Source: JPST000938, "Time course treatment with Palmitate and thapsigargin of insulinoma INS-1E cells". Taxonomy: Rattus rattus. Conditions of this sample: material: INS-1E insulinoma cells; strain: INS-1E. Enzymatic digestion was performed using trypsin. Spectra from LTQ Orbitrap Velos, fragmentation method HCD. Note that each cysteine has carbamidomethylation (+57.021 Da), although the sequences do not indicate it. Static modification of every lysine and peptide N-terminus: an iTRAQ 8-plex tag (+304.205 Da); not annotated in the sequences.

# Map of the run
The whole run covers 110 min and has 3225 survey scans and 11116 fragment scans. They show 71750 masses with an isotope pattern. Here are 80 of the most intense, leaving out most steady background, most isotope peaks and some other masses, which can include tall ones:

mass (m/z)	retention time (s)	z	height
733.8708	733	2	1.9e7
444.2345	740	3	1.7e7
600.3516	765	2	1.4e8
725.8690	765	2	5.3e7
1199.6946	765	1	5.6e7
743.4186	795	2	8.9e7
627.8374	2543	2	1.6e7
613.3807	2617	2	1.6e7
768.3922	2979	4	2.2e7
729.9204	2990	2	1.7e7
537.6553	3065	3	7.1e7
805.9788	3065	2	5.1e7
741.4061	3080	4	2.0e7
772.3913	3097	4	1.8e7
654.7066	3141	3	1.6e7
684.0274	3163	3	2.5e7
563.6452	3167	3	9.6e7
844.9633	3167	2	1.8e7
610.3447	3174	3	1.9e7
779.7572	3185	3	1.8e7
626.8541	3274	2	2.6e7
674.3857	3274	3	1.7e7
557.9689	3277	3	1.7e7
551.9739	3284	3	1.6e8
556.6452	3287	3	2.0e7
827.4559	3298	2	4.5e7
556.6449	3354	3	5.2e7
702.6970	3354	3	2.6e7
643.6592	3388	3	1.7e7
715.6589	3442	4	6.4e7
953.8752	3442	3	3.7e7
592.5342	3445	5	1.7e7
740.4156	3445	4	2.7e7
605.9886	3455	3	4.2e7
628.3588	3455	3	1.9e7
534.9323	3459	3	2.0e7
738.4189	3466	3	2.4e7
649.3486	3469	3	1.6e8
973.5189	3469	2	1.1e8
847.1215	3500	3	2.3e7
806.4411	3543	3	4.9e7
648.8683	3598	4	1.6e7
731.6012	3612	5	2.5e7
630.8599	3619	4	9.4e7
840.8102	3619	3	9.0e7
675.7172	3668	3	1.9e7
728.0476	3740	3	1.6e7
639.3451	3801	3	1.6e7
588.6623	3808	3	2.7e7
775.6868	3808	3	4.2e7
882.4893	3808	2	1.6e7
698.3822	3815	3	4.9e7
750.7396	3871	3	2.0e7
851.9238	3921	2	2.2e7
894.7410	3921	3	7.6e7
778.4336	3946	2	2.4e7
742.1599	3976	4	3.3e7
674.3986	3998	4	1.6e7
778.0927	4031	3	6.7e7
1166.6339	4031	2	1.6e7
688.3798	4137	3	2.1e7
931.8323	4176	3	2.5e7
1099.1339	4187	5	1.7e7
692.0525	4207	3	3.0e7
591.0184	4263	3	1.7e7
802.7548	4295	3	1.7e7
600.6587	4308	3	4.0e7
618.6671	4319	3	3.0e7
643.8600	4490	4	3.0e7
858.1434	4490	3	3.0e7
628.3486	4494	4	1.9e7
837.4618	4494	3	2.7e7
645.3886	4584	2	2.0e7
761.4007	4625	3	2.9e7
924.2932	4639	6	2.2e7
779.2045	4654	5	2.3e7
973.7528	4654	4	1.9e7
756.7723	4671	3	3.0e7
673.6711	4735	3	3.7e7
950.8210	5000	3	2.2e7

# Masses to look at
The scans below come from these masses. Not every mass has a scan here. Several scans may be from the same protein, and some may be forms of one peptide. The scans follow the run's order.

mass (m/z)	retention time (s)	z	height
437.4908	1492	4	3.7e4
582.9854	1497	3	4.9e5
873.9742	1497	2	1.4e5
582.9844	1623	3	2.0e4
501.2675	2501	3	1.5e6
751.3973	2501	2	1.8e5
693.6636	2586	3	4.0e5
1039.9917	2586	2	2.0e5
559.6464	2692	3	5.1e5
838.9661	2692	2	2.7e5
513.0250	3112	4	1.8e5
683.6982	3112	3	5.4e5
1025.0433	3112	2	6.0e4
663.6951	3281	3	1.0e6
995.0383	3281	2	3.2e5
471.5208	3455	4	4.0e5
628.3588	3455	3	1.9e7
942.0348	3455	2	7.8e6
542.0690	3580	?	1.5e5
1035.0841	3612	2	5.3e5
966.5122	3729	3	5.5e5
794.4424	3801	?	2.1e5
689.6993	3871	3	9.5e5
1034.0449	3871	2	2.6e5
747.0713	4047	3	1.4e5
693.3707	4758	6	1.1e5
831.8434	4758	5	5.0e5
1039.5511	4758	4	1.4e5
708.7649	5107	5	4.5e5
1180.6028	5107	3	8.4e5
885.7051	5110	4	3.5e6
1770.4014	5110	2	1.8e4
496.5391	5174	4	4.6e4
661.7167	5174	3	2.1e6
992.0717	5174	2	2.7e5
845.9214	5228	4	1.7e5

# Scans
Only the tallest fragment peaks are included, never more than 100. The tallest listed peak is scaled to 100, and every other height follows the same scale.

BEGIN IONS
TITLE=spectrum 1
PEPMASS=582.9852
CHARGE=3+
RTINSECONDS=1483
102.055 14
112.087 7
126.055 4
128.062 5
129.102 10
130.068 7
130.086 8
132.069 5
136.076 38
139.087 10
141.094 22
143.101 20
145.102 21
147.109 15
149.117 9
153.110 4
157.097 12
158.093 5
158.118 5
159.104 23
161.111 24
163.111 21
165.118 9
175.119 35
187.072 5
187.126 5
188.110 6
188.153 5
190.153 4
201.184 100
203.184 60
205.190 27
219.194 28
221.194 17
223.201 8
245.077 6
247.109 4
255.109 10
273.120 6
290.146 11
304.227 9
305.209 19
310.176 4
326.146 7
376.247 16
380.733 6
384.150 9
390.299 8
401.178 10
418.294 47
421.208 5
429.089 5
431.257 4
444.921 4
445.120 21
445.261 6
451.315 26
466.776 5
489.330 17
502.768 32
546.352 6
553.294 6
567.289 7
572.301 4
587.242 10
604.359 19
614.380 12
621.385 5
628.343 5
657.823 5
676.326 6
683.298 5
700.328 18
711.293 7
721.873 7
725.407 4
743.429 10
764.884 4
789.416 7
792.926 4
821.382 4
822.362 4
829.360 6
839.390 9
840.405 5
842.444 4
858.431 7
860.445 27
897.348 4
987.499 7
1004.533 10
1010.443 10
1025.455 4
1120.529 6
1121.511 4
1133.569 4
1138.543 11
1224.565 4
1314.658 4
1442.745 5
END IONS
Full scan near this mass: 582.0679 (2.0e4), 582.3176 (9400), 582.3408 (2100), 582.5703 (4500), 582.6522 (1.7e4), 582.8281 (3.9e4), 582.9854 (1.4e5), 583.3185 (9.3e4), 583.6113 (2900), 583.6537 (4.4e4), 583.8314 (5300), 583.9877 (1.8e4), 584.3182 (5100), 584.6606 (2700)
Call: IADREDEYK
P(correct): 99%
Source protein: Splicing factor 3B subunit 1 (Sf3b1, G3V7T6, Rattus norvegicus)
Fragment ions: 102.055 [imm E] | 112.087 [imm R-NH3] | 136.076 [imm Y] | 305.209 [intact tag] | 380.733 [b4^2+] | 390.299 [a1] | 401.178 [internal-DRE] | 418.294 [b1] | 421.208 [y4-NH3^2+] | 445.261 [b5^2+] | 451.315 [y1] | 489.330 [b2] | 502.768 [b6^2+] | 567.289 [b7^2+] | 572.301 [y6^2+] | 604.359 [b3] | 614.380 [y2] | 725.407 [y3-H2O] | 743.429 [y3] | 987.499 [y5] | 1004.533 [b6] | 1133.569 [b7]

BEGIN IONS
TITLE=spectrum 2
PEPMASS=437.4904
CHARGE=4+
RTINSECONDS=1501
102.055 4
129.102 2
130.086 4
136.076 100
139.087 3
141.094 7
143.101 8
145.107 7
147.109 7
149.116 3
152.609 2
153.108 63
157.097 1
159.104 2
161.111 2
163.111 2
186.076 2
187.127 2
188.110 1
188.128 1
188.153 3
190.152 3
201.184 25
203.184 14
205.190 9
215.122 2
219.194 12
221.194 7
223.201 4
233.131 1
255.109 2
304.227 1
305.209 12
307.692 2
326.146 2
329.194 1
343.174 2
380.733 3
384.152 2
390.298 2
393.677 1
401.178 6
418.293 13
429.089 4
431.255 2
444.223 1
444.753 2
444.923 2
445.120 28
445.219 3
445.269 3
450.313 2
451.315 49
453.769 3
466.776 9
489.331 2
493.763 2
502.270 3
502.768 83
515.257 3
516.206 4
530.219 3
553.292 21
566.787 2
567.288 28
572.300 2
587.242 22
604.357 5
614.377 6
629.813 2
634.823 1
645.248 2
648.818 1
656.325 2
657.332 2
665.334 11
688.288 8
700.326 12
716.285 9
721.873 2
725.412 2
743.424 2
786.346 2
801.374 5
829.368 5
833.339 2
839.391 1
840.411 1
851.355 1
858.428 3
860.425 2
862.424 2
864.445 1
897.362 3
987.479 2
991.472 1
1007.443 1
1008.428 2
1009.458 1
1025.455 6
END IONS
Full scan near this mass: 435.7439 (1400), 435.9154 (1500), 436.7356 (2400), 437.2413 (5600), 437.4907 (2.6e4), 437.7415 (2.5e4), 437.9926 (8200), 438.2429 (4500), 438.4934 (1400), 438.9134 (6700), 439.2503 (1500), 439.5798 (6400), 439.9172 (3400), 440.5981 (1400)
The same neutral mass as scan 1, at another charge and at about the same time. The peaks in common include scan 1's b4^2+, b6^2+, b7^2+, y1, y2, y3, y5 and y6^2+.
Call: IADREDEYK
P(correct): 99%
Source protein: Splicing factor 3B subunit 1 (Sf3b1, G3V7T6, Rattus norvegicus)
Fragment ions: 102.055 [imm E] | 136.076 [imm Y] | 305.209 [intact tag] | 307.692 [y2^2+] | 343.174 [internal-ADR] | 380.733 [b4^2+] | 390.298 [a1] | 401.178 [internal-DRE] | 418.293 [b1] | 451.315 [y1] | 489.331 [b2] | 493.763 [b6-H2O^2+] | 502.768 [b6^2+] | 516.206 [internal-DRED] | 530.219 [internal-REDE] | 567.288 [b7^2+] | 572.300 [y6^2+] | 604.357 [b3] | 614.377 [y2] | 629.813 [y7^2+] | 648.818 [b8^2+] | 656.325 [y8-H2O^2+] | 665.334 [y8^2+] | 725.412 [y3-H2O] | 743.424 [y3] | 987.479 [y5]

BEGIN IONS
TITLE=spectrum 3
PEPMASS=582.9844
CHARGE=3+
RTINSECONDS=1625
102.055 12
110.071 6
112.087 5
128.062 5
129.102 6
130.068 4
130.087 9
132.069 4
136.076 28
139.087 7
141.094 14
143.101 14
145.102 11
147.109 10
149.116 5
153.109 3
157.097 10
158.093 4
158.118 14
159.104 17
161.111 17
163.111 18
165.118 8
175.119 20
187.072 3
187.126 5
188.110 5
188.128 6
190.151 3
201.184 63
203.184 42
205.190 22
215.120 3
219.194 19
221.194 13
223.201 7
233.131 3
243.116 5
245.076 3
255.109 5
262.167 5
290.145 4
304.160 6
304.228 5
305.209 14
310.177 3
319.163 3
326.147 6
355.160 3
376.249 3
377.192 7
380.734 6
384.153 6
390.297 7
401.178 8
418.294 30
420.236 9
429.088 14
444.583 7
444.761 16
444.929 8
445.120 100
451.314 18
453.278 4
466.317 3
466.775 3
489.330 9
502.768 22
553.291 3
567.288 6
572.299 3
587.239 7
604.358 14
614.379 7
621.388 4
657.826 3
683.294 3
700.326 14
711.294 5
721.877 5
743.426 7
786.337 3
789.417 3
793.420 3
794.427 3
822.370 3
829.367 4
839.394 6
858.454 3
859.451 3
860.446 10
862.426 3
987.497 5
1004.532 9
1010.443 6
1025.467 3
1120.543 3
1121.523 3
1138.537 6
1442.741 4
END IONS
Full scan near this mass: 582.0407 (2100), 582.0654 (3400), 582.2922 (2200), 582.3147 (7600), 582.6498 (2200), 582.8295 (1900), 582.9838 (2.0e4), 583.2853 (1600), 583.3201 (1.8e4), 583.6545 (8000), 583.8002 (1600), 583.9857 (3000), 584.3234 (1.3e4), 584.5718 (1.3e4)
Same neutral mass as scan 2, at another charge, but 2 min later. Recurring here: that scan's b4^2+, b6^2+, b7^2+, y1, y2, y3, y5 and y6^2+.
Call: IADREDEYK
P(correct): 99%
Source protein: Splicing factor 3B subunit 1 (Sf3b1, G3V7T6, Rattus norvegicus)
Fragment ions: 102.055 [imm E] | 112.087 [imm R-NH3] | 136.076 [imm Y] | 305.209 [intact tag] | 380.734 [b4^2+] | 390.297 [a1] | 418.294 [b1] | 451.314 [y1] | 489.330 [b2] | 502.768 [b6^2+] | 567.288 [b7^2+] | 572.299 [y6^2+] | 604.358 [b3] | 614.379 [y2] | 743.426 [y3] | 858.454 [y4] | 987.497 [y5] | 1004.532 [b6]

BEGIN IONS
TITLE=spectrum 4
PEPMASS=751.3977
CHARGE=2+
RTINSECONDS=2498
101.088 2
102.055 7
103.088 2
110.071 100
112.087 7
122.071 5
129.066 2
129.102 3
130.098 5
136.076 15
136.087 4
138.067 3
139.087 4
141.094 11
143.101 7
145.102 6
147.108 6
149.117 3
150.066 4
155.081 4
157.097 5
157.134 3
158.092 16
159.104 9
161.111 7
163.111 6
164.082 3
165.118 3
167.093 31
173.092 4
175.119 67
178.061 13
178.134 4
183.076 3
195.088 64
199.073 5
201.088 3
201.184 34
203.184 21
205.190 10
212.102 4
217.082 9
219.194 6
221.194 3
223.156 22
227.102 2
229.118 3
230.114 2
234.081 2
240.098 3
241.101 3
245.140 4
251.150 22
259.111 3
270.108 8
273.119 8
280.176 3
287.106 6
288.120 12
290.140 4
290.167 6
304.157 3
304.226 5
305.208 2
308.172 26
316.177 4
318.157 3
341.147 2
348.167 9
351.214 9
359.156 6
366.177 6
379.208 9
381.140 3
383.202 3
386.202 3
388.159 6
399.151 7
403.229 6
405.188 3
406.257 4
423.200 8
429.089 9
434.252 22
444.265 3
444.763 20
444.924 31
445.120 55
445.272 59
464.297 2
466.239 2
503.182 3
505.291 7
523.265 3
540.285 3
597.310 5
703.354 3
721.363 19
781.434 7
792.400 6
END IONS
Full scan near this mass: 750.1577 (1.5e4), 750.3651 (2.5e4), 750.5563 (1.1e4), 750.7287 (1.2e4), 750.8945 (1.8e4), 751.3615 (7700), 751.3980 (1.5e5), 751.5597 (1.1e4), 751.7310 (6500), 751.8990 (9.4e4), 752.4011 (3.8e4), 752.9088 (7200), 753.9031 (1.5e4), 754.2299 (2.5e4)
Call: EATDAIGHLDR
P(correct): 99%
Source protein: Interleukin enhancer-binding factor 3 (Ilf3, Q9JIL3, Rattus norvegicus)
Fragment ions: 102.055 [imm E] | 110.071 [imm H] | 112.087 [imm R-NH3] | 158.092 [y1-NH3] | 175.119 [y1] | 270.108 [internal-ATD-H2O] | 273.119 [y2-NH3] | 288.120 [internal-ATD] | 290.140 [y2] | 305.208 [intact tag] | 308.172 [internal-IGH] | 359.156 [internal-ATDA] | 366.177 [internal-HLD] | 379.208 [internal-AIGH] | 386.202 [y3-NH3] | 403.229 [y3] | 406.257 [a1] | 423.200 [internal-GHLD] | 434.252 [b1] | 505.291 [b2] | 523.265 [y4-NH3] | 540.285 [y4] | 597.310 [y5] | 703.354 [b4-H2O] | 721.363 [b4] | 781.434 [y7] | 792.400 [b5]

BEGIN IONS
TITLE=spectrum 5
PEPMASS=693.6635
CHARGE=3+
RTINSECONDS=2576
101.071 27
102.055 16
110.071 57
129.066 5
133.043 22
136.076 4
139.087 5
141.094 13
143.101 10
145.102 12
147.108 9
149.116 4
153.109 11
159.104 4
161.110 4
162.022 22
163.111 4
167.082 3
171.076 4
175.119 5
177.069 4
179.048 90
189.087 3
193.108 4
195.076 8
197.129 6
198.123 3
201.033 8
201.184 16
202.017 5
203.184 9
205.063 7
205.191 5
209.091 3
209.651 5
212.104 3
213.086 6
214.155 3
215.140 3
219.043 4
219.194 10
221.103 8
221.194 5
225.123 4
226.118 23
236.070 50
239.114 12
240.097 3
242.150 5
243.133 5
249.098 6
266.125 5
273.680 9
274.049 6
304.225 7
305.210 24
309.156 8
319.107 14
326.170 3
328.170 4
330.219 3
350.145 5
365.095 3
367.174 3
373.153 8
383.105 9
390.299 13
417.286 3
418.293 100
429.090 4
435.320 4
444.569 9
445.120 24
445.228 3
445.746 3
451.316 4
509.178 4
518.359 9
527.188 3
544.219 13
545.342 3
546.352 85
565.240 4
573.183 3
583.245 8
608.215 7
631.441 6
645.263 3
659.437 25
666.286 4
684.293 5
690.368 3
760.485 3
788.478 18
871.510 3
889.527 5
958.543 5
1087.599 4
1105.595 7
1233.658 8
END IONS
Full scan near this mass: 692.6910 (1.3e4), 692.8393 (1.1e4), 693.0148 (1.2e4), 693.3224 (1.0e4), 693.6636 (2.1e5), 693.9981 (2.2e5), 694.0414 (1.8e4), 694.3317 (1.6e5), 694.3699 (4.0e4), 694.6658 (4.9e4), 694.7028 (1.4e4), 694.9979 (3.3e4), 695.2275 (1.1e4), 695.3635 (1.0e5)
Call: IQLETSEQHTPQM[Oxidation]GC
P(correct): 99%
Source protein: Rap1 GTPase-activating protein (Rap1gap, A0A8I5ZN32, Rattus norvegicus)
Fragment ions: 101.071 [imm Q] | 102.055 [imm E] | 110.071 [imm H] | 133.043 [imm C(cam)] | 171.076 [internal-TS-H2O] | 177.069 [internal-M[Oxidation]G-CO] | 179.048 [y1] | 189.087 [internal-TS] | 198.123 [internal-PQ-CO] | 205.063 [internal-M[Oxidation]G] | 214.155 [internal-QL-CO] | 215.140 [internal-LE-CO] | 221.103 [internal-HT-H2O] | 225.123 [internal-LE-H2O] | 226.118 [internal-PQ] | 236.070 [y2] | 239.114 [internal-HT] | 242.150 [internal-QL] | 243.133 [internal-LE] | 266.125 [internal-QH] | 305.210 [intact tag] | 319.107 [y3-CH4SO] | 365.095 [y3-H2O] | 367.174 [internal-QHT] | 373.153 [internal-PQM[Oxidation]] | 383.105 [y3] | 390.299 [a1] | 418.293 [b1] | 518.359 [a2] | 544.219 [y5-CH4SO] | 546.352 [b2] | 608.215 [y5] | 631.441 [a3] | 645.263 [y6-CH4SO] | 659.437 [b3] | 760.485 [a4] | 788.478 [b4] | 871.510 [b5-H2O] | 889.527 [b5] | 958.543 [b6-H2O] | 1087.599 [b7-H2O] | 1105.595 [b7] | 1233.658 [b8]

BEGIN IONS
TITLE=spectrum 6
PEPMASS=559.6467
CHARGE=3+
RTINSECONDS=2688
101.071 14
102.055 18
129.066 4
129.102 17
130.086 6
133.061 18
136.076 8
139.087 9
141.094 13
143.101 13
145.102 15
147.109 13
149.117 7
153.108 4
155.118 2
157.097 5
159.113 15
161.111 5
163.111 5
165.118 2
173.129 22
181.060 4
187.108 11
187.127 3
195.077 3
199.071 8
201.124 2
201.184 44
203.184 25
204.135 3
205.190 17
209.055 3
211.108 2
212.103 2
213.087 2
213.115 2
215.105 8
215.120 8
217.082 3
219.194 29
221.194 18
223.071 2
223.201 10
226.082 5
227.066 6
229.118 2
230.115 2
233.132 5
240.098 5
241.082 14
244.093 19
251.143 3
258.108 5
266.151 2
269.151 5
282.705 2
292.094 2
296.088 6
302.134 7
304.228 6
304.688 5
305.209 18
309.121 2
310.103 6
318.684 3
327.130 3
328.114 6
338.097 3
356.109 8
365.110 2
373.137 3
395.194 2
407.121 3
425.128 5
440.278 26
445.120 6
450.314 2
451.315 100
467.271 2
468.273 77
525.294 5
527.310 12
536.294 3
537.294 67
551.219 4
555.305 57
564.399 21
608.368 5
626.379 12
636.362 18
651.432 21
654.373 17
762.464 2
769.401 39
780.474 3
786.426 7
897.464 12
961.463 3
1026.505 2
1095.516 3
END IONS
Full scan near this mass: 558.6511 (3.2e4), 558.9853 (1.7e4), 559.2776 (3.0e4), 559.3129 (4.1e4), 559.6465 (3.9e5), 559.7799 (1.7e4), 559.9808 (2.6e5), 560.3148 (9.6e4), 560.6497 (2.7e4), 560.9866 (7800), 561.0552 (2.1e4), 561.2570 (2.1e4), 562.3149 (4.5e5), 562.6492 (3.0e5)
Call: YSVDQESLK
P(correct): 99%
Source protein: Neurolysin, mitochondrial (Nln, P42676, Rattus norvegicus)
Fragment ions: 101.071 [imm Q] | 102.055 [imm E] | 136.076 [imm Y] | 159.113 [internal-SV-CO] | 173.129 [internal-SL-CO] | 187.108 [internal-SV] | 199.071 [internal-ES-H2O] | 201.124 [internal-SL] | 215.105 [internal-VD] | 217.082 [internal-ES] | 230.115 [internal-QE-CO] | 240.098 [internal-QE-H2O] | 244.093 [internal-DQ] | 258.108 [internal-QE] | 282.705 [y2^2+] | 302.134 [internal-SVD] | 305.209 [intact tag] | 373.137 [internal-DQE] | 440.278 [a1] | 451.315 [y1] | 468.273 [b1] | 527.310 [a2] | 537.294 [b2-H2O] | 555.305 [b2] | 564.399 [y2] | 626.379 [a3] | 636.362 [b3-H2O] | 651.432 [y3] | 654.373 [b3] | 762.464 [y4-H2O] | 769.401 [b4] | 780.474 [y4] | 897.464 [b5] | 1026.505 [b6] | 1095.516 [b7-H2O]

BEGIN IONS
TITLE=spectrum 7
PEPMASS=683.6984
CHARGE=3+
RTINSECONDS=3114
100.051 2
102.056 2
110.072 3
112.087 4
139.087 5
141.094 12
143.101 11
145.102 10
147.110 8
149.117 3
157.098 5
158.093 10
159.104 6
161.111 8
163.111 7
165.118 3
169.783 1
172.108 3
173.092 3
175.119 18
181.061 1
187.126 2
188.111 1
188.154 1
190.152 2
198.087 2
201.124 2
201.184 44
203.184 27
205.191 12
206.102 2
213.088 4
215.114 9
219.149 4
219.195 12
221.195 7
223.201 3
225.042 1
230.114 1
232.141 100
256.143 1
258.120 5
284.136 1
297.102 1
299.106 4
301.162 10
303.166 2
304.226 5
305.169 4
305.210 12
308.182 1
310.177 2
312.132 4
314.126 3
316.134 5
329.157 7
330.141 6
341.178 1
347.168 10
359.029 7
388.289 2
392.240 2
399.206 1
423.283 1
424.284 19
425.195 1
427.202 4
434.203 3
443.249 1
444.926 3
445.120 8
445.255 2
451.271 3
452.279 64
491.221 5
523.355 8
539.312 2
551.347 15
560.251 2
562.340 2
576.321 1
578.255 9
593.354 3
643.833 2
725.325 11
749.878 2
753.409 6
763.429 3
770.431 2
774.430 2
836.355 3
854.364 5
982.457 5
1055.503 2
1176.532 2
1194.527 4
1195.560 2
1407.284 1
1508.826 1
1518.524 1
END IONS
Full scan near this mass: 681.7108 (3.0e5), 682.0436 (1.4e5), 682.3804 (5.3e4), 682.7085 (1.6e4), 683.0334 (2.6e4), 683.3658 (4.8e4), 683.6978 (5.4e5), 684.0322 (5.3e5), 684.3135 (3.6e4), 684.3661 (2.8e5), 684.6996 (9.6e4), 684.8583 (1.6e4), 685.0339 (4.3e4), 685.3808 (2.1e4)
Call: FVPDKEFSGSDGR
P(correct): 99%
Source protein: SNW domain-containing protein 1 (Snw1, D4A8G7, Rattus norvegicus)
Fragment ions: 102.056 [imm E] | 112.087 [imm R-NH3] | 158.093 [y1-NH3] | 175.119 [y1] | 213.088 [internal-PD] | 215.114 [y2-NH3] | 232.141 [y2] | 305.210 [intact tag] | 329.157 [y3-H2O] | 330.141 [y3-NH3] | 347.168 [y3] | 424.284 [a1] | 434.203 [y4] | 452.279 [b1] | 491.221 [y5] | 523.355 [a2] | 551.347 [b2] | 560.251 [y6-H2O] | 578.255 [y6] | 643.833 [y9^2+] | 725.325 [y7] | 749.878 [y11^2+] | 763.429 [b4] | 774.430 [internal-PDKE] | 836.355 [y8-H2O] | 854.364 [y8]

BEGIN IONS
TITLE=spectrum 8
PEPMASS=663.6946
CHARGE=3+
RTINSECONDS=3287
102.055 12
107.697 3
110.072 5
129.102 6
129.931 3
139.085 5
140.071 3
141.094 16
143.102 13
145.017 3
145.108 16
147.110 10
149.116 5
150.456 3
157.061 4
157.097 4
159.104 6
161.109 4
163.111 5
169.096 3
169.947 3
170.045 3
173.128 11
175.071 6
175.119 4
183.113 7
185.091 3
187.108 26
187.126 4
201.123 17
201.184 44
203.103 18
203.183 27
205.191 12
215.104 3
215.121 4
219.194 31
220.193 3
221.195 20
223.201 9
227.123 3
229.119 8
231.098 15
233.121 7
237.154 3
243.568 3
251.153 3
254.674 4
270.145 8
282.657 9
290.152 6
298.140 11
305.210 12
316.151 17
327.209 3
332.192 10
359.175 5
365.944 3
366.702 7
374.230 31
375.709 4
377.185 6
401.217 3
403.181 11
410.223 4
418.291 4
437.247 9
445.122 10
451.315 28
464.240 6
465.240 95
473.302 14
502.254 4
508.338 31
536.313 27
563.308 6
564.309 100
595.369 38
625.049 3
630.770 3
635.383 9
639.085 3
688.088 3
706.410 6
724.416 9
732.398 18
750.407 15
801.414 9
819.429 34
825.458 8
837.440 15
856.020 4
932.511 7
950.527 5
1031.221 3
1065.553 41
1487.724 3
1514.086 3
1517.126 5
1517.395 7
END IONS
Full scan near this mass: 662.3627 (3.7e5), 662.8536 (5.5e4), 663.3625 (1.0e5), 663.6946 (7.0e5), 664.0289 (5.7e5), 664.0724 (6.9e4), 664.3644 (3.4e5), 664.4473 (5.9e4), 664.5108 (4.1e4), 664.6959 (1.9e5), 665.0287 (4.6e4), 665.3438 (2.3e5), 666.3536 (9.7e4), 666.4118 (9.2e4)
Call: CVVSSLDVTESGK
P(correct): 99%
Source protein: Protein RRP5 homolog (Pdcd11, D3ZNI3, Rattus norvegicus)
Fragment ions: 102.055 [imm E] | 157.061 [internal-SS-H2O] | 169.096 [internal-VS-H2O] | 173.128 [internal-SL-CO] | 175.071 [internal-SS] | 183.113 [internal-SL-H2O] | 187.108 [internal-VS] | 201.123 [internal-SL] | 203.103 [internal-TE-CO] | 215.104 [internal-DV] | 229.119 [internal-LD] | 231.098 [internal-TE] | 254.674 [y2^2+] | 298.140 [internal-SLD-H2O] | 305.210 [intact tag] | 316.151 [internal-SLD] | 403.181 [internal-SSLD] | 437.247 [a1] | 451.315 [y1] | 465.240 [b1] | 508.338 [y2] | 536.313 [a2] | 564.309 [b2] | 595.369 [y3] | 635.383 [a3] | 706.410 [y4-H2O] | 724.416 [y4] | 732.398 [b4-H2O] | 750.407 [b4] | 819.429 [b5-H2O] | 825.458 [y5] | 837.440 [b5] | 932.511 [b6-H2O] | 950.527 [b6] | 1065.553 [b7]

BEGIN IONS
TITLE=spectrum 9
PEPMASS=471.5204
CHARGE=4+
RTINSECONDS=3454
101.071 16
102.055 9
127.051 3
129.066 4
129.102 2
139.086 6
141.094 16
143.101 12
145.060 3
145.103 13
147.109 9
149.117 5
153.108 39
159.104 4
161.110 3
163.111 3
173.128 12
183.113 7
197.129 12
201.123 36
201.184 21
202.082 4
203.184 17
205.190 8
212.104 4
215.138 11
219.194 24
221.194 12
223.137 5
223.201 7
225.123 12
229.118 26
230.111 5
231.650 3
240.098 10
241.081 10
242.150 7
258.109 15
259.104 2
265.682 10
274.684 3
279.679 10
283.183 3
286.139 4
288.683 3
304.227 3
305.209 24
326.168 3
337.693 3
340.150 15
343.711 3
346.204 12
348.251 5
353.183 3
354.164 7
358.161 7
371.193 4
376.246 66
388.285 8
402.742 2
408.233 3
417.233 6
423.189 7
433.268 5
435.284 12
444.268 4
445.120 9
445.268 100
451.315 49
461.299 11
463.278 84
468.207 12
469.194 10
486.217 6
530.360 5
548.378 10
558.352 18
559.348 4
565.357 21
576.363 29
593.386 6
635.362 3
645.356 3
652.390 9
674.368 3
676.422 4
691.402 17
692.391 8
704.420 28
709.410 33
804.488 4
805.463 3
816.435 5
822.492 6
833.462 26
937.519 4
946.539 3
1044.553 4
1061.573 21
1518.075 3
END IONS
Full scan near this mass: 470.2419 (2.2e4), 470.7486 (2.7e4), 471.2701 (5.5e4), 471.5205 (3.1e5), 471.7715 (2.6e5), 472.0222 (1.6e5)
Call: ASLQELDLGSNK
P(correct): 99%
Source protein: Ribonuclease inhibitor (Rnh1, P29315, Rattus norvegicus)
Fragment ions: 101.071 [imm Q] | 102.055 [imm E] | 127.051 [internal-GS-H2O] | 145.060 [internal-GS] | 173.128 [internal-SL-CO] | 183.113 [internal-SL-H2O] | 201.123 [internal-SL] | 202.082 [internal-SN] | 229.118 [internal-LD] | 230.111 [internal-QE-CO] | 240.098 [internal-QE-H2O] | 242.150 [internal-LQ] | 258.109 [internal-QE] | 259.104 [internal-GSN] | 283.183 [y2^2+] | 286.139 [internal-DLG] | 305.209 [intact tag] | 340.150 [internal-ELD-H2O] | 346.204 [y4-H2O^2+] | 348.251 [a1] | 353.183 [internal-LQE-H2O] | 358.161 [internal-ELD] | 371.193 [internal-LQE] | 376.246 [b1] | 402.742 [y5-H2O^2+] | 435.284 [a2] | 445.268 [b2-H2O] | 451.315 [y1] | 463.278 [b2] | 486.217 [internal-QELD] | 558.352 [b3-H2O] | 559.348 [b3-H2O iso1] | 565.357 [y2] | 576.363 [b3] | 635.362 [y3-NH3] | 645.356 [y9-H2O^2+] | 652.390 [y3] | 676.422 [a4] | 691.402 [y4-H2O] | 692.391 [y4-NH3] | 704.420 [b4] | 709.410 [y4] | 804.488 [y5-H2O] | 805.463 [y5-NH3] | 816.435 [b5-NH3] | 822.492 [y5] | 833.462 [b5] | 937.519 [y6] | 946.539 [b6] | 1044.553 [b7-NH3] | 1061.573 [b7]

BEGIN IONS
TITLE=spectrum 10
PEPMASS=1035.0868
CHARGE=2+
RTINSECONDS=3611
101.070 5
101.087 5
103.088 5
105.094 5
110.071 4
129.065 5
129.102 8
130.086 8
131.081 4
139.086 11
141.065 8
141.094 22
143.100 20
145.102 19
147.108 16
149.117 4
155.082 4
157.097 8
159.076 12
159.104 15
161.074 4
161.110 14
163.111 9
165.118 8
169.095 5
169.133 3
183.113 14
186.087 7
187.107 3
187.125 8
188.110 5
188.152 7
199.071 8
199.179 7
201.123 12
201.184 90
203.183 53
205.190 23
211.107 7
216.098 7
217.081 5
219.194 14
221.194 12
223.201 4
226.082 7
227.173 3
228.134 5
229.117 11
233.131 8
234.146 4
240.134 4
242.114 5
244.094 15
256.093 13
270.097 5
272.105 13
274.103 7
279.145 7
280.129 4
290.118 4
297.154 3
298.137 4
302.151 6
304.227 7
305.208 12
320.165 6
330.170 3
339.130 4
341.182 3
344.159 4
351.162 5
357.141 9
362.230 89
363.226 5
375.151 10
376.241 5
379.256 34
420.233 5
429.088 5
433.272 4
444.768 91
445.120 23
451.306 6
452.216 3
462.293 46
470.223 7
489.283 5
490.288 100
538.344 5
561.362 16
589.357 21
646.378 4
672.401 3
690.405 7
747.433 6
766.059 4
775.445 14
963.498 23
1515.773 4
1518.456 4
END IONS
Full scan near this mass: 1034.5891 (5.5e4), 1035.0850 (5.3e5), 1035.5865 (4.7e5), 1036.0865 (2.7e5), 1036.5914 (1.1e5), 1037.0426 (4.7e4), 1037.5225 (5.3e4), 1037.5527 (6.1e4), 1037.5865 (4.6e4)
Call: GQVTGTDLINEVSK
P(correct): 99%
Source protein: Sterol-4-alpha-carboxylate 3-dehydrogenase, decarboxylating (Nsdhl, Q5PPL3, Rattus norvegicus)
Fragment ions: 101.070 [imm Q] | 256.093 [internal-GTD-H2O] | 274.103 [internal-GTD] | 305.208 [intact tag] | 362.230 [b1] | 375.151 [internal-TGTD] | 451.306 [y1] | 462.293 [a2] | 490.288 [b2] | 538.344 [y2] | 561.362 [a3] | 589.357 [b3] | 672.401 [b4-H2O] | 690.405 [b4] | 747.433 [b5] | 963.498 [b7]

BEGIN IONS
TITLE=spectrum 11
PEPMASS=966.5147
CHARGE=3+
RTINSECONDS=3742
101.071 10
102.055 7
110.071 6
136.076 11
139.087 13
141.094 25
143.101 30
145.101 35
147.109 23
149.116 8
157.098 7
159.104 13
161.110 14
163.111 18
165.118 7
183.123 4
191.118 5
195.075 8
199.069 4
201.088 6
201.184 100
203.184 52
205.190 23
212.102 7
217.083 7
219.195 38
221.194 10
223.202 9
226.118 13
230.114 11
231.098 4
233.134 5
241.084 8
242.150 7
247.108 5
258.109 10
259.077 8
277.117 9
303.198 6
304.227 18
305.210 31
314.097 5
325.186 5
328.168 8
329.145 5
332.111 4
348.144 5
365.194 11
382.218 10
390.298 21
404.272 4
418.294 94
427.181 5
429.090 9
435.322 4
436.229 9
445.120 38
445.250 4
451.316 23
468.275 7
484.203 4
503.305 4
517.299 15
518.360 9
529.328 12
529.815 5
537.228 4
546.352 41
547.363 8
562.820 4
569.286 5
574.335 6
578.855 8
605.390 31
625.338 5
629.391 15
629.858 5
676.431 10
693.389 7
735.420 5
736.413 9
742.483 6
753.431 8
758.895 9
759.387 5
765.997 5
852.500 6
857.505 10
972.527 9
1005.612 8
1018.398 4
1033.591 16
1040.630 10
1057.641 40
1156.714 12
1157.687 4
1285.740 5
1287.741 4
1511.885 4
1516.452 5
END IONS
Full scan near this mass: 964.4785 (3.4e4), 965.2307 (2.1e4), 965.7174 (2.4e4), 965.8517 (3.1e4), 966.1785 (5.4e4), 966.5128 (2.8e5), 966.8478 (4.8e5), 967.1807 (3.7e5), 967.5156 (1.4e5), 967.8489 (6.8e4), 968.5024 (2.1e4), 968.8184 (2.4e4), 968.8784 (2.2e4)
Call: IQM[Oxidation]LDDTQEAFEVPQRAPGK
P(correct): 90%
Source protein: FERM, ARHGEF and pleckstrin domain-containing protein 1 (Farp1, F1LYQ8, Rattus norvegicus)
Fragment ions: 101.071 [imm Q] | 102.055 [imm E] | 226.118 [internal-APG] | 303.198 [y3^2+] | 305.210 [intact tag] | 314.097 [internal-DDT-H2O] | 325.186 [internal-VPQ] | 329.145 [internal-QEA] | 332.111 [internal-DDT] | 382.218 [internal-PQR] | 390.298 [a1] | 418.294 [b1] | 451.316 [y1] | 518.360 [a2] | 529.328 [y7^2+] | 546.352 [b2] | 547.363 [b2 iso1] | 578.855 [y8^2+] | 605.390 [y3] | 629.391 [b3-CH4SO] | 676.431 [y4] | 693.389 [b3] | 742.483 [b4-CH4SO] | 857.505 [b5-CH4SO] | 972.527 [b6-CH4SO] | 1057.641 [y7] | 1156.714 [y8] | 1285.740 [y9]

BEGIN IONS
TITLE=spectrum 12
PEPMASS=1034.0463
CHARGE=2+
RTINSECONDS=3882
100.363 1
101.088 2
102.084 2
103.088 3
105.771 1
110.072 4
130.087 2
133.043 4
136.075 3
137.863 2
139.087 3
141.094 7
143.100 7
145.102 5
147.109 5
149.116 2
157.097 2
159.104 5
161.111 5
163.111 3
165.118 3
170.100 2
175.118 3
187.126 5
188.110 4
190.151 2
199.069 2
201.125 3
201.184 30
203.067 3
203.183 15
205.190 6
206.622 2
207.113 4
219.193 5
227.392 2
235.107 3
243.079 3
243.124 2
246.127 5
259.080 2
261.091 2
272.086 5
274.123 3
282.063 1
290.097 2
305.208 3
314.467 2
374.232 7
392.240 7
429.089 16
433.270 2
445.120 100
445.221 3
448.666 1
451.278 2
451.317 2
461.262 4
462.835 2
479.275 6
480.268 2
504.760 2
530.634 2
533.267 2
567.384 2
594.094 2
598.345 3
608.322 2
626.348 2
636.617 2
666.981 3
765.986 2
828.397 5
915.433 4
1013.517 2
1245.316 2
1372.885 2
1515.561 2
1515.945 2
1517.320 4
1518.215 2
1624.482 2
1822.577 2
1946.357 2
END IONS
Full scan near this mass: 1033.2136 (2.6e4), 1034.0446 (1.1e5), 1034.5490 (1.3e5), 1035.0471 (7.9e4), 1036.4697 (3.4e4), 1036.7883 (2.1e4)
Call: SSFSDSLVCISEK
P(correct): 90%
Source protein: Crystallin beta-gamma domain containing 3 (Crybg3, M0RDY6, Rattus norvegicus)
Fragment ions: 133.043 [imm C(cam)] | 305.208 [intact tag] | 392.240 [b1] | 451.278 [a2] | 451.317 [y1] | 461.262 [b2-H2O] | 479.275 [b2] | 598.345 [a3] | 608.322 [b3-H2O] | 626.348 [b3] | 828.397 [b5] | 915.433 [b6]

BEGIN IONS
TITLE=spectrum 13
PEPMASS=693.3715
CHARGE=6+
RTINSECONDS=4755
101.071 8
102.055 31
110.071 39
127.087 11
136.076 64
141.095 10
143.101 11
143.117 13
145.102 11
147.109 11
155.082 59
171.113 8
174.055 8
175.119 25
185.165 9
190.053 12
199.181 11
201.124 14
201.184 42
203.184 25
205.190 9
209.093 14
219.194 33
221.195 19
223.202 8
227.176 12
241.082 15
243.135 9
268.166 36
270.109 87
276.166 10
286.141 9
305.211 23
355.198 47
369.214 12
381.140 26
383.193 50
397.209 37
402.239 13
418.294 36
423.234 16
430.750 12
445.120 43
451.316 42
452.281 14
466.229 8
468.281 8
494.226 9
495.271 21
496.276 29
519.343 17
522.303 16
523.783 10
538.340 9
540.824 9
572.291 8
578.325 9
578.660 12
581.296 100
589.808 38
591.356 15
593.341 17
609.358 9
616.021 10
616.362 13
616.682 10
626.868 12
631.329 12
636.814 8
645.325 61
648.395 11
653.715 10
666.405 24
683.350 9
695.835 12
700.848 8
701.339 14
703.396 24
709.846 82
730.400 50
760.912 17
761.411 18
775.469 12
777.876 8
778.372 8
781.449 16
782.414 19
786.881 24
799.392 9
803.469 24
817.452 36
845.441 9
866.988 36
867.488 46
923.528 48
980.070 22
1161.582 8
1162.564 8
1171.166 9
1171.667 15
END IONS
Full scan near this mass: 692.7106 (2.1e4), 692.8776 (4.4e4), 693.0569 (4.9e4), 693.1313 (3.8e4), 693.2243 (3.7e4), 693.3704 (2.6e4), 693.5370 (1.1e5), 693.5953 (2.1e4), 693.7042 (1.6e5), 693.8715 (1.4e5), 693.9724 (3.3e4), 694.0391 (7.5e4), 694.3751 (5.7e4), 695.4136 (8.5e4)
Call: ITFHGEGDQEPGLEPGDIIIVLDQKDHAVFTR
P(correct): 99%
Source protein: DnaJ homolog subfamily A member 1 (Dnaja1, P63036, Rattus norvegicus)
Fragment ions: 101.071 [imm Q] | 102.055 [imm E] | 110.071 [imm H] | 127.087 [internal-PG-CO] | 143.117 [internal-GL-CO] | 155.082 [internal-PG] | 171.113 [internal-GL] | 175.119 [y1] | 199.181 [internal-II-CO] | 227.176 [internal-II] | 243.135 [internal-LE] | 268.166 [internal-PGL] | 270.109 [internal-PGD] | 276.166 [y2] | 286.141 [internal-GDI] | 305.211 [intact tag] | 383.193 [internal-PGDI] | 397.209 [internal-EPGL] | 402.239 [b4^2+] | 418.294 [b1] | 423.234 [y3] | 430.750 [b5^2+] | 495.271 [b6^2+] | 496.276 [internal-PGDII] | 519.343 [b2] | 522.303 [y4] | 523.783 [b7^2+] | 572.291 [b8-H2O^2+] | 578.325 [y12^3+] | 578.660 [y12^3+ iso1] | 581.296 [b8^2+] | 593.341 [y5] | 609.358 [internal-PGDIII] | 616.021 [y13^3+] | 616.362 [y13^3+ iso1] | 636.814 [b9-NH3^2+] | 645.325 [b9^2+] | 653.715 [y14^3+] | 666.405 [b3] | 700.848 [b10-H2O^2+] | 701.339 [b10-NH3^2+] | 703.396 [y9^2+] | 709.846 [b10^2+] | 730.400 [y6] | 760.912 [y10^2+] | 761.411 [y10^2+ iso1] | 775.469 [a4] | 777.876 [b12-H2O^2+] | 778.372 [b12-NH3^2+] | 786.881 [b12^2+] | 803.469 [b4] | 817.452 [y11^2+] | 866.988 [y12^2+] | 867.488 [y12^2+ iso1] | 923.528 [y13^2+] | 980.070 [y14^2+] | 1161.582 [b8] | 1171.166 [y18^2+] | 1171.667 [y18^2+ iso1]

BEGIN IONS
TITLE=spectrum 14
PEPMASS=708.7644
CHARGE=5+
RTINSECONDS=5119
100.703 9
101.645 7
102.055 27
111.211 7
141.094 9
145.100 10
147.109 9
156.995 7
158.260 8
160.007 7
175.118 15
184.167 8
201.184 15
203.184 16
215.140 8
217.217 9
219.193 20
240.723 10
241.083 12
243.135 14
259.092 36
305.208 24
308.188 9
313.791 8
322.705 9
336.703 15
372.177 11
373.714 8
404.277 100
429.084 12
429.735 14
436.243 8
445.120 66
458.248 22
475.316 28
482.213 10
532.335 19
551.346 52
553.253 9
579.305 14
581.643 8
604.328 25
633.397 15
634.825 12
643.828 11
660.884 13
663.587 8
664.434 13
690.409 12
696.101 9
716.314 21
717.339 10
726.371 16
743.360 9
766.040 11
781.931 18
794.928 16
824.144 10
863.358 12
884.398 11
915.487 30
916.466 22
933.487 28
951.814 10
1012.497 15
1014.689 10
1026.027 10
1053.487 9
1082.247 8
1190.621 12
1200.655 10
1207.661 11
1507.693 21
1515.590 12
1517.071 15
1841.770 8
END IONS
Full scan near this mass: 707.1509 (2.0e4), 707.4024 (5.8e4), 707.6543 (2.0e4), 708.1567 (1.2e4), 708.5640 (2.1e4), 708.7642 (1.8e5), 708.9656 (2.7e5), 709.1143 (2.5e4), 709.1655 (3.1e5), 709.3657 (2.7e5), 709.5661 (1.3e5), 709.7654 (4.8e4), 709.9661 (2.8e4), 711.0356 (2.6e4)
Call: VAGTGEGGLEELVEELNSGKVM[Oxidation]YAFCR
P(correct): 99%
Source protein: Drebrin-like protein (Dbnl, Q9JHL4, Rattus norvegicus)
Fragment ions: 102.055 [imm E] | 175.118 [y1] | 305.208 [intact tag] | 372.177 [internal-LEE] | 404.277 [b1] | 475.316 [b2] | 482.213 [y3] | 532.335 [b3] | 553.253 [y4] | 690.409 [b5] | 716.314 [y5] | 726.371 [y9^2+] | 863.358 [y6] | 915.487 [b8-H2O] | 933.487 [b8] | 1012.497 [y14^2+]

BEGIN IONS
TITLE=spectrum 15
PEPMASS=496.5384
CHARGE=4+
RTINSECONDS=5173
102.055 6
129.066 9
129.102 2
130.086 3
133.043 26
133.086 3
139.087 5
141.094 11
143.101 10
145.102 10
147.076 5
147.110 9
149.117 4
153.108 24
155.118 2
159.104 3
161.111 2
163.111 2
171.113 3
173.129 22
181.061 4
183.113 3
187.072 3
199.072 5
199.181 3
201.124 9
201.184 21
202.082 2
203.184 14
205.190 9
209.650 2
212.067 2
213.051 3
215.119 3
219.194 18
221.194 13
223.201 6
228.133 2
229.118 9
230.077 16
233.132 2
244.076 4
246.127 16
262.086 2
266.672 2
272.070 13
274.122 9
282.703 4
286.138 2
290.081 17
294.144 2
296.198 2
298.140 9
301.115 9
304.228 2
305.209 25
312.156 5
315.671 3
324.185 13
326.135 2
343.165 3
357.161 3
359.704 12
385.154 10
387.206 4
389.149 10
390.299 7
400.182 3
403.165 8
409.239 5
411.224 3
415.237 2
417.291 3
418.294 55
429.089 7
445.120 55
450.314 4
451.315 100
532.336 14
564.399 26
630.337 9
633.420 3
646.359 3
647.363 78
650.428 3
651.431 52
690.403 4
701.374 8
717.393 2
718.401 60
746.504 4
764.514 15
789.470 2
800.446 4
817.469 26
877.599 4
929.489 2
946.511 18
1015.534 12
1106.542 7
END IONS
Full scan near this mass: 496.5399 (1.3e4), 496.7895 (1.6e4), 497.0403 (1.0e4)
Call: INDAVECLLSLK
P(correct): 99%
Source protein: Bifunctional glutamate/proline--tRNA ligase (Eprs1, A0A8I6GJ92, Rattus norvegicus)
Fragment ions: 102.055 [imm E] | 133.043 [imm C(cam)] | 171.113 [internal-AV] | 173.129 [internal-LS-CO] | 183.113 [internal-LS-H2O] | 187.072 [internal-DA] | 201.124 [internal-LS] | 202.082 [internal-ND-CO] | 229.118 [internal-VE] | 230.077 [internal-ND] | 246.127 [internal-CL-CO] | 262.086 [internal-EC-CO] | 272.070 [internal-EC-H2O] | 274.122 [internal-CL] | 282.703 [y2^2+] | 286.138 [internal-DAV] | 290.081 [internal-EC] | 301.115 [internal-NDA] | 305.209 [intact tag] | 385.154 [internal-ECL-H2O] | 387.206 [internal-CLL] | 389.149 [internal-VEC] | 390.299 [a1] | 400.182 [internal-NDAV] | 403.165 [internal-ECL] | 418.294 [b1] | 451.315 [y1] | 532.336 [b2] | 564.399 [y2] | 630.337 [b3-NH3] | 633.420 [y3-H2O] | 647.363 [b3] | 651.431 [y3] | 690.403 [a4] | 701.374 [b4-NH3] | 717.393 [y10-H2O^2+] | 718.401 [b4] | 746.504 [y4-H2O] | 764.514 [y4] | 789.470 [a5] | 800.446 [b5-NH3] | 817.469 [b5] | 877.599 [y5] | 929.489 [b6-NH3] | 946.511 [b6] | 1106.542 [b7]

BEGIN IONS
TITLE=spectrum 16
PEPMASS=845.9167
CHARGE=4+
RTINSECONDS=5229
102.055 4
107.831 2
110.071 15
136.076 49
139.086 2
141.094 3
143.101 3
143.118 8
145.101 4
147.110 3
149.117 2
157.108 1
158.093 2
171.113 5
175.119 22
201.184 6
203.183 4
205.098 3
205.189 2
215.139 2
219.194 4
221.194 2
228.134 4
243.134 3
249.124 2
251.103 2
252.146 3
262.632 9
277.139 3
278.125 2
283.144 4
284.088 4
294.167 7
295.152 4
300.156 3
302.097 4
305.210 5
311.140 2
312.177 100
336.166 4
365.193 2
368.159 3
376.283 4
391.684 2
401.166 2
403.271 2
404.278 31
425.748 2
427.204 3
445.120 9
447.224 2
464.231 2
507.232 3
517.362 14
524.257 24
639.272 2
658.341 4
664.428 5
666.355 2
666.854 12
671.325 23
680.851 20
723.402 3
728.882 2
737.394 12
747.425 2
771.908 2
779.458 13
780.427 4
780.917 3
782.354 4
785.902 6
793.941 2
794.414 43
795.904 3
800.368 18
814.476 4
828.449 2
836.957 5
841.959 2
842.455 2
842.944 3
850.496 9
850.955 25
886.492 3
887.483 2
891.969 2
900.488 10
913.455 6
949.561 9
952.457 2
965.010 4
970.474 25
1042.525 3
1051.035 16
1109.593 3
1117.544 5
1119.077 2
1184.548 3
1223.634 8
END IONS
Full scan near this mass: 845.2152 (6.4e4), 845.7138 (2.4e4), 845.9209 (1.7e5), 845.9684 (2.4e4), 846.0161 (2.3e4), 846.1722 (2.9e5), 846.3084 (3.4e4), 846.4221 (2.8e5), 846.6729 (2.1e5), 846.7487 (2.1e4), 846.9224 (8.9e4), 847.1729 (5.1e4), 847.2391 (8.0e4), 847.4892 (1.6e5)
Call: VLFDAVCNHLNLVEGDYFGLEFPDHR
P(correct): 99%
Source protein: FERM, ARHGEF and pleckstrin domain-containing protein 1 (Farp1, F1LYQ8, Rattus norvegicus)
Fragment ions: 102.055 [imm E] | 110.071 [imm H] | 136.076 [imm Y] | 143.118 [internal-AV-CO] | 157.108 [y1-H2O] | 158.093 [y1-NH3] | 171.113 [internal-AV] | 175.119 [y1] | 205.098 [y3-H2O^2+] | 215.139 [internal-LE-CO] | 228.134 [internal-LN] | 243.134 [internal-LE] | 262.632 [y4^2+] | 283.144 [internal-YF-CO] | 284.088 [internal-EGD-H2O] | 294.167 [y2-H2O] | 295.152 [y2-NH3] | 300.156 [internal-GLE] | 302.097 [internal-EGD] | 305.210 [intact tag] | 311.140 [internal-YF] | 312.177 [y2] | 336.166 [y5^2+] | 365.193 [internal-NHL] | 368.159 [internal-YFG] | 376.283 [a1] | 391.684 [y6-H2O^2+] | 401.166 [internal-VEGD] | 404.278 [b1] | 427.204 [y3] | 447.224 [internal-LFDA] | 507.232 [y4-NH3] | 517.362 [b2] | 524.257 [y4] | 664.428 [b3] | 671.325 [y5] | 680.851 [b9^2+] | 728.882 [b10-NH3^2+] | 737.394 [b10^2+] | 779.458 [b4] | 782.354 [y6-H2O] | 785.902 [b11-NH3^2+] | 794.414 [b11^2+] | 800.368 [y6] | 841.959 [b12-H2O^2+] | 842.455 [b12-H2O^2+ iso1] | 842.944 [b12-H2O^2+ iso2] | 850.496 [b5] | 850.955 [b12^2+] | 891.969 [b13-NH3^2+] | 900.488 [b13^2+] | 913.455 [y7] | 949.561 [b6] | 952.457 [y8-H2O] | 965.010 [b14^2+] | 970.474 [y8] | 1042.525 [b16-NH3^2+] | 1051.035 [b16^2+] | 1109.593 [b7] | 1117.544 [y9] | 1223.634 [b8]

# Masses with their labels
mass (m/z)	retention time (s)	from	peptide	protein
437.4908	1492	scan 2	IADREDEYK	Sf3b1
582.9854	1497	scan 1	IADREDEYK	Sf3b1
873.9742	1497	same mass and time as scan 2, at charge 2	IADREDEYK	Sf3b1
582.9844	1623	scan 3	IADREDEYK	Sf3b1
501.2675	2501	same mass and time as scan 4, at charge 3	EATDAIGHLDR	Ilf3
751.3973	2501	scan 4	EATDAIGHLDR	Ilf3
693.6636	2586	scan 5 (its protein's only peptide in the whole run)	IQLETSEQHTPQM[Oxidation]GC	Rap1gap (rests on one peptide)
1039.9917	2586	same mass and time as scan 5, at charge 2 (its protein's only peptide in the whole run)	IQLETSEQHTPQM[Oxidation]GC	Rap1gap (rests on one peptide)
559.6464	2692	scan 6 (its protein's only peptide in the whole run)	YSVDQESLK	Nln (rests on one peptide)
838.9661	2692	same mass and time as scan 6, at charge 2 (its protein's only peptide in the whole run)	YSVDQESLK	Nln (rests on one peptide)
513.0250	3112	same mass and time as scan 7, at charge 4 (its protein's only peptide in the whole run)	FVPDKEFSGSDGR	Snw1 (rests on one peptide)
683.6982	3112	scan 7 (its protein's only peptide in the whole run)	FVPDKEFSGSDGR	Snw1 (rests on one peptide)
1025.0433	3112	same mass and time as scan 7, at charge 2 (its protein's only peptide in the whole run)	FVPDKEFSGSDGR	Snw1 (rests on one peptide)
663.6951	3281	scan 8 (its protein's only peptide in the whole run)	CVVSSLDVTESGK	Pdcd11 (rests on one peptide)
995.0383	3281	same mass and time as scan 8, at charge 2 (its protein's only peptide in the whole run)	CVVSSLDVTESGK	Pdcd11 (rests on one peptide)
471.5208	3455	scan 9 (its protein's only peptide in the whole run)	ASLQELDLGSNK	Rnh1 (rests on one peptide)
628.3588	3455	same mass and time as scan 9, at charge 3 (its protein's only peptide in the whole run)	ASLQELDLGSNK	Rnh1 (rests on one peptide)
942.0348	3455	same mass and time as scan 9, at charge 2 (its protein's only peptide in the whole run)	ASLQELDLGSNK	Rnh1 (rests on one peptide)
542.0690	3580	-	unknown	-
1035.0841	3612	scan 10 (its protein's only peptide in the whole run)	GQVTGTDLINEVSK	Nsdhl (rests on one peptide)
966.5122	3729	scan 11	IQM[Oxidation]LDDTQEAFEVPQRAPGK	Farp1
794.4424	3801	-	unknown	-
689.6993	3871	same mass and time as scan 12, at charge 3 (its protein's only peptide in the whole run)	SSFSDSLVCISEK	Crybg3 (rests on one peptide)
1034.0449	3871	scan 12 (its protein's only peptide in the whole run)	SSFSDSLVCISEK	Crybg3 (rests on one peptide)
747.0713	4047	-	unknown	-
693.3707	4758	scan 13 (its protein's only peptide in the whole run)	ITFHGEGDQEPGLEPGDIIIVLDQKDHAVFTR	Dnaja1 (rests on one peptide)
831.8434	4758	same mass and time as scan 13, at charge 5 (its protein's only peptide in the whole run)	ITFHGEGDQEPGLEPGDIIIVLDQKDHAVFTR	Dnaja1 (rests on one peptide)
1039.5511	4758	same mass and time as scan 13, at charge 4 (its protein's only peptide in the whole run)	ITFHGEGDQEPGLEPGDIIIVLDQKDHAVFTR	Dnaja1 (rests on one peptide)
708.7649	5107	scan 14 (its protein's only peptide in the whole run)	VAGTGEGGLEELVEELNSGKVM[Oxidation]YAFCR	Dbnl (rests on one peptide)
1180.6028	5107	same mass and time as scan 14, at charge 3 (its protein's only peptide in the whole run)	VAGTGEGGLEELVEELNSGKVM[Oxidation]YAFCR	Dbnl (rests on one peptide)
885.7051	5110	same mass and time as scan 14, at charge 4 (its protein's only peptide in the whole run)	VAGTGEGGLEELVEELNSGKVM[Oxidation]YAFCR	Dbnl (rests on one peptide)
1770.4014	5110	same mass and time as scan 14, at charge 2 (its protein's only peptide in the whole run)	VAGTGEGGLEELVEELNSGKVM[Oxidation]YAFCR	Dbnl (rests on one peptide)
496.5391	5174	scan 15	INDAVECLLSLK	Eprs1
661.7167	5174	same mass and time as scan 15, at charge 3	INDAVECLLSLK	Eprs1
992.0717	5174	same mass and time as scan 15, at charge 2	INDAVECLLSLK	Eprs1
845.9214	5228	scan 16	VLFDAVCNHLNLVEGDYFGLEFPDHR	Farp1

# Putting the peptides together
- Scans 11 and 16: 2 peptides of FERM, ARHGEF and pleckstrin domain-containing protein 1 (Farp1, F1LYQ8, Rattus norvegicus). These scans cover residues 44-89 of its 1049 residues.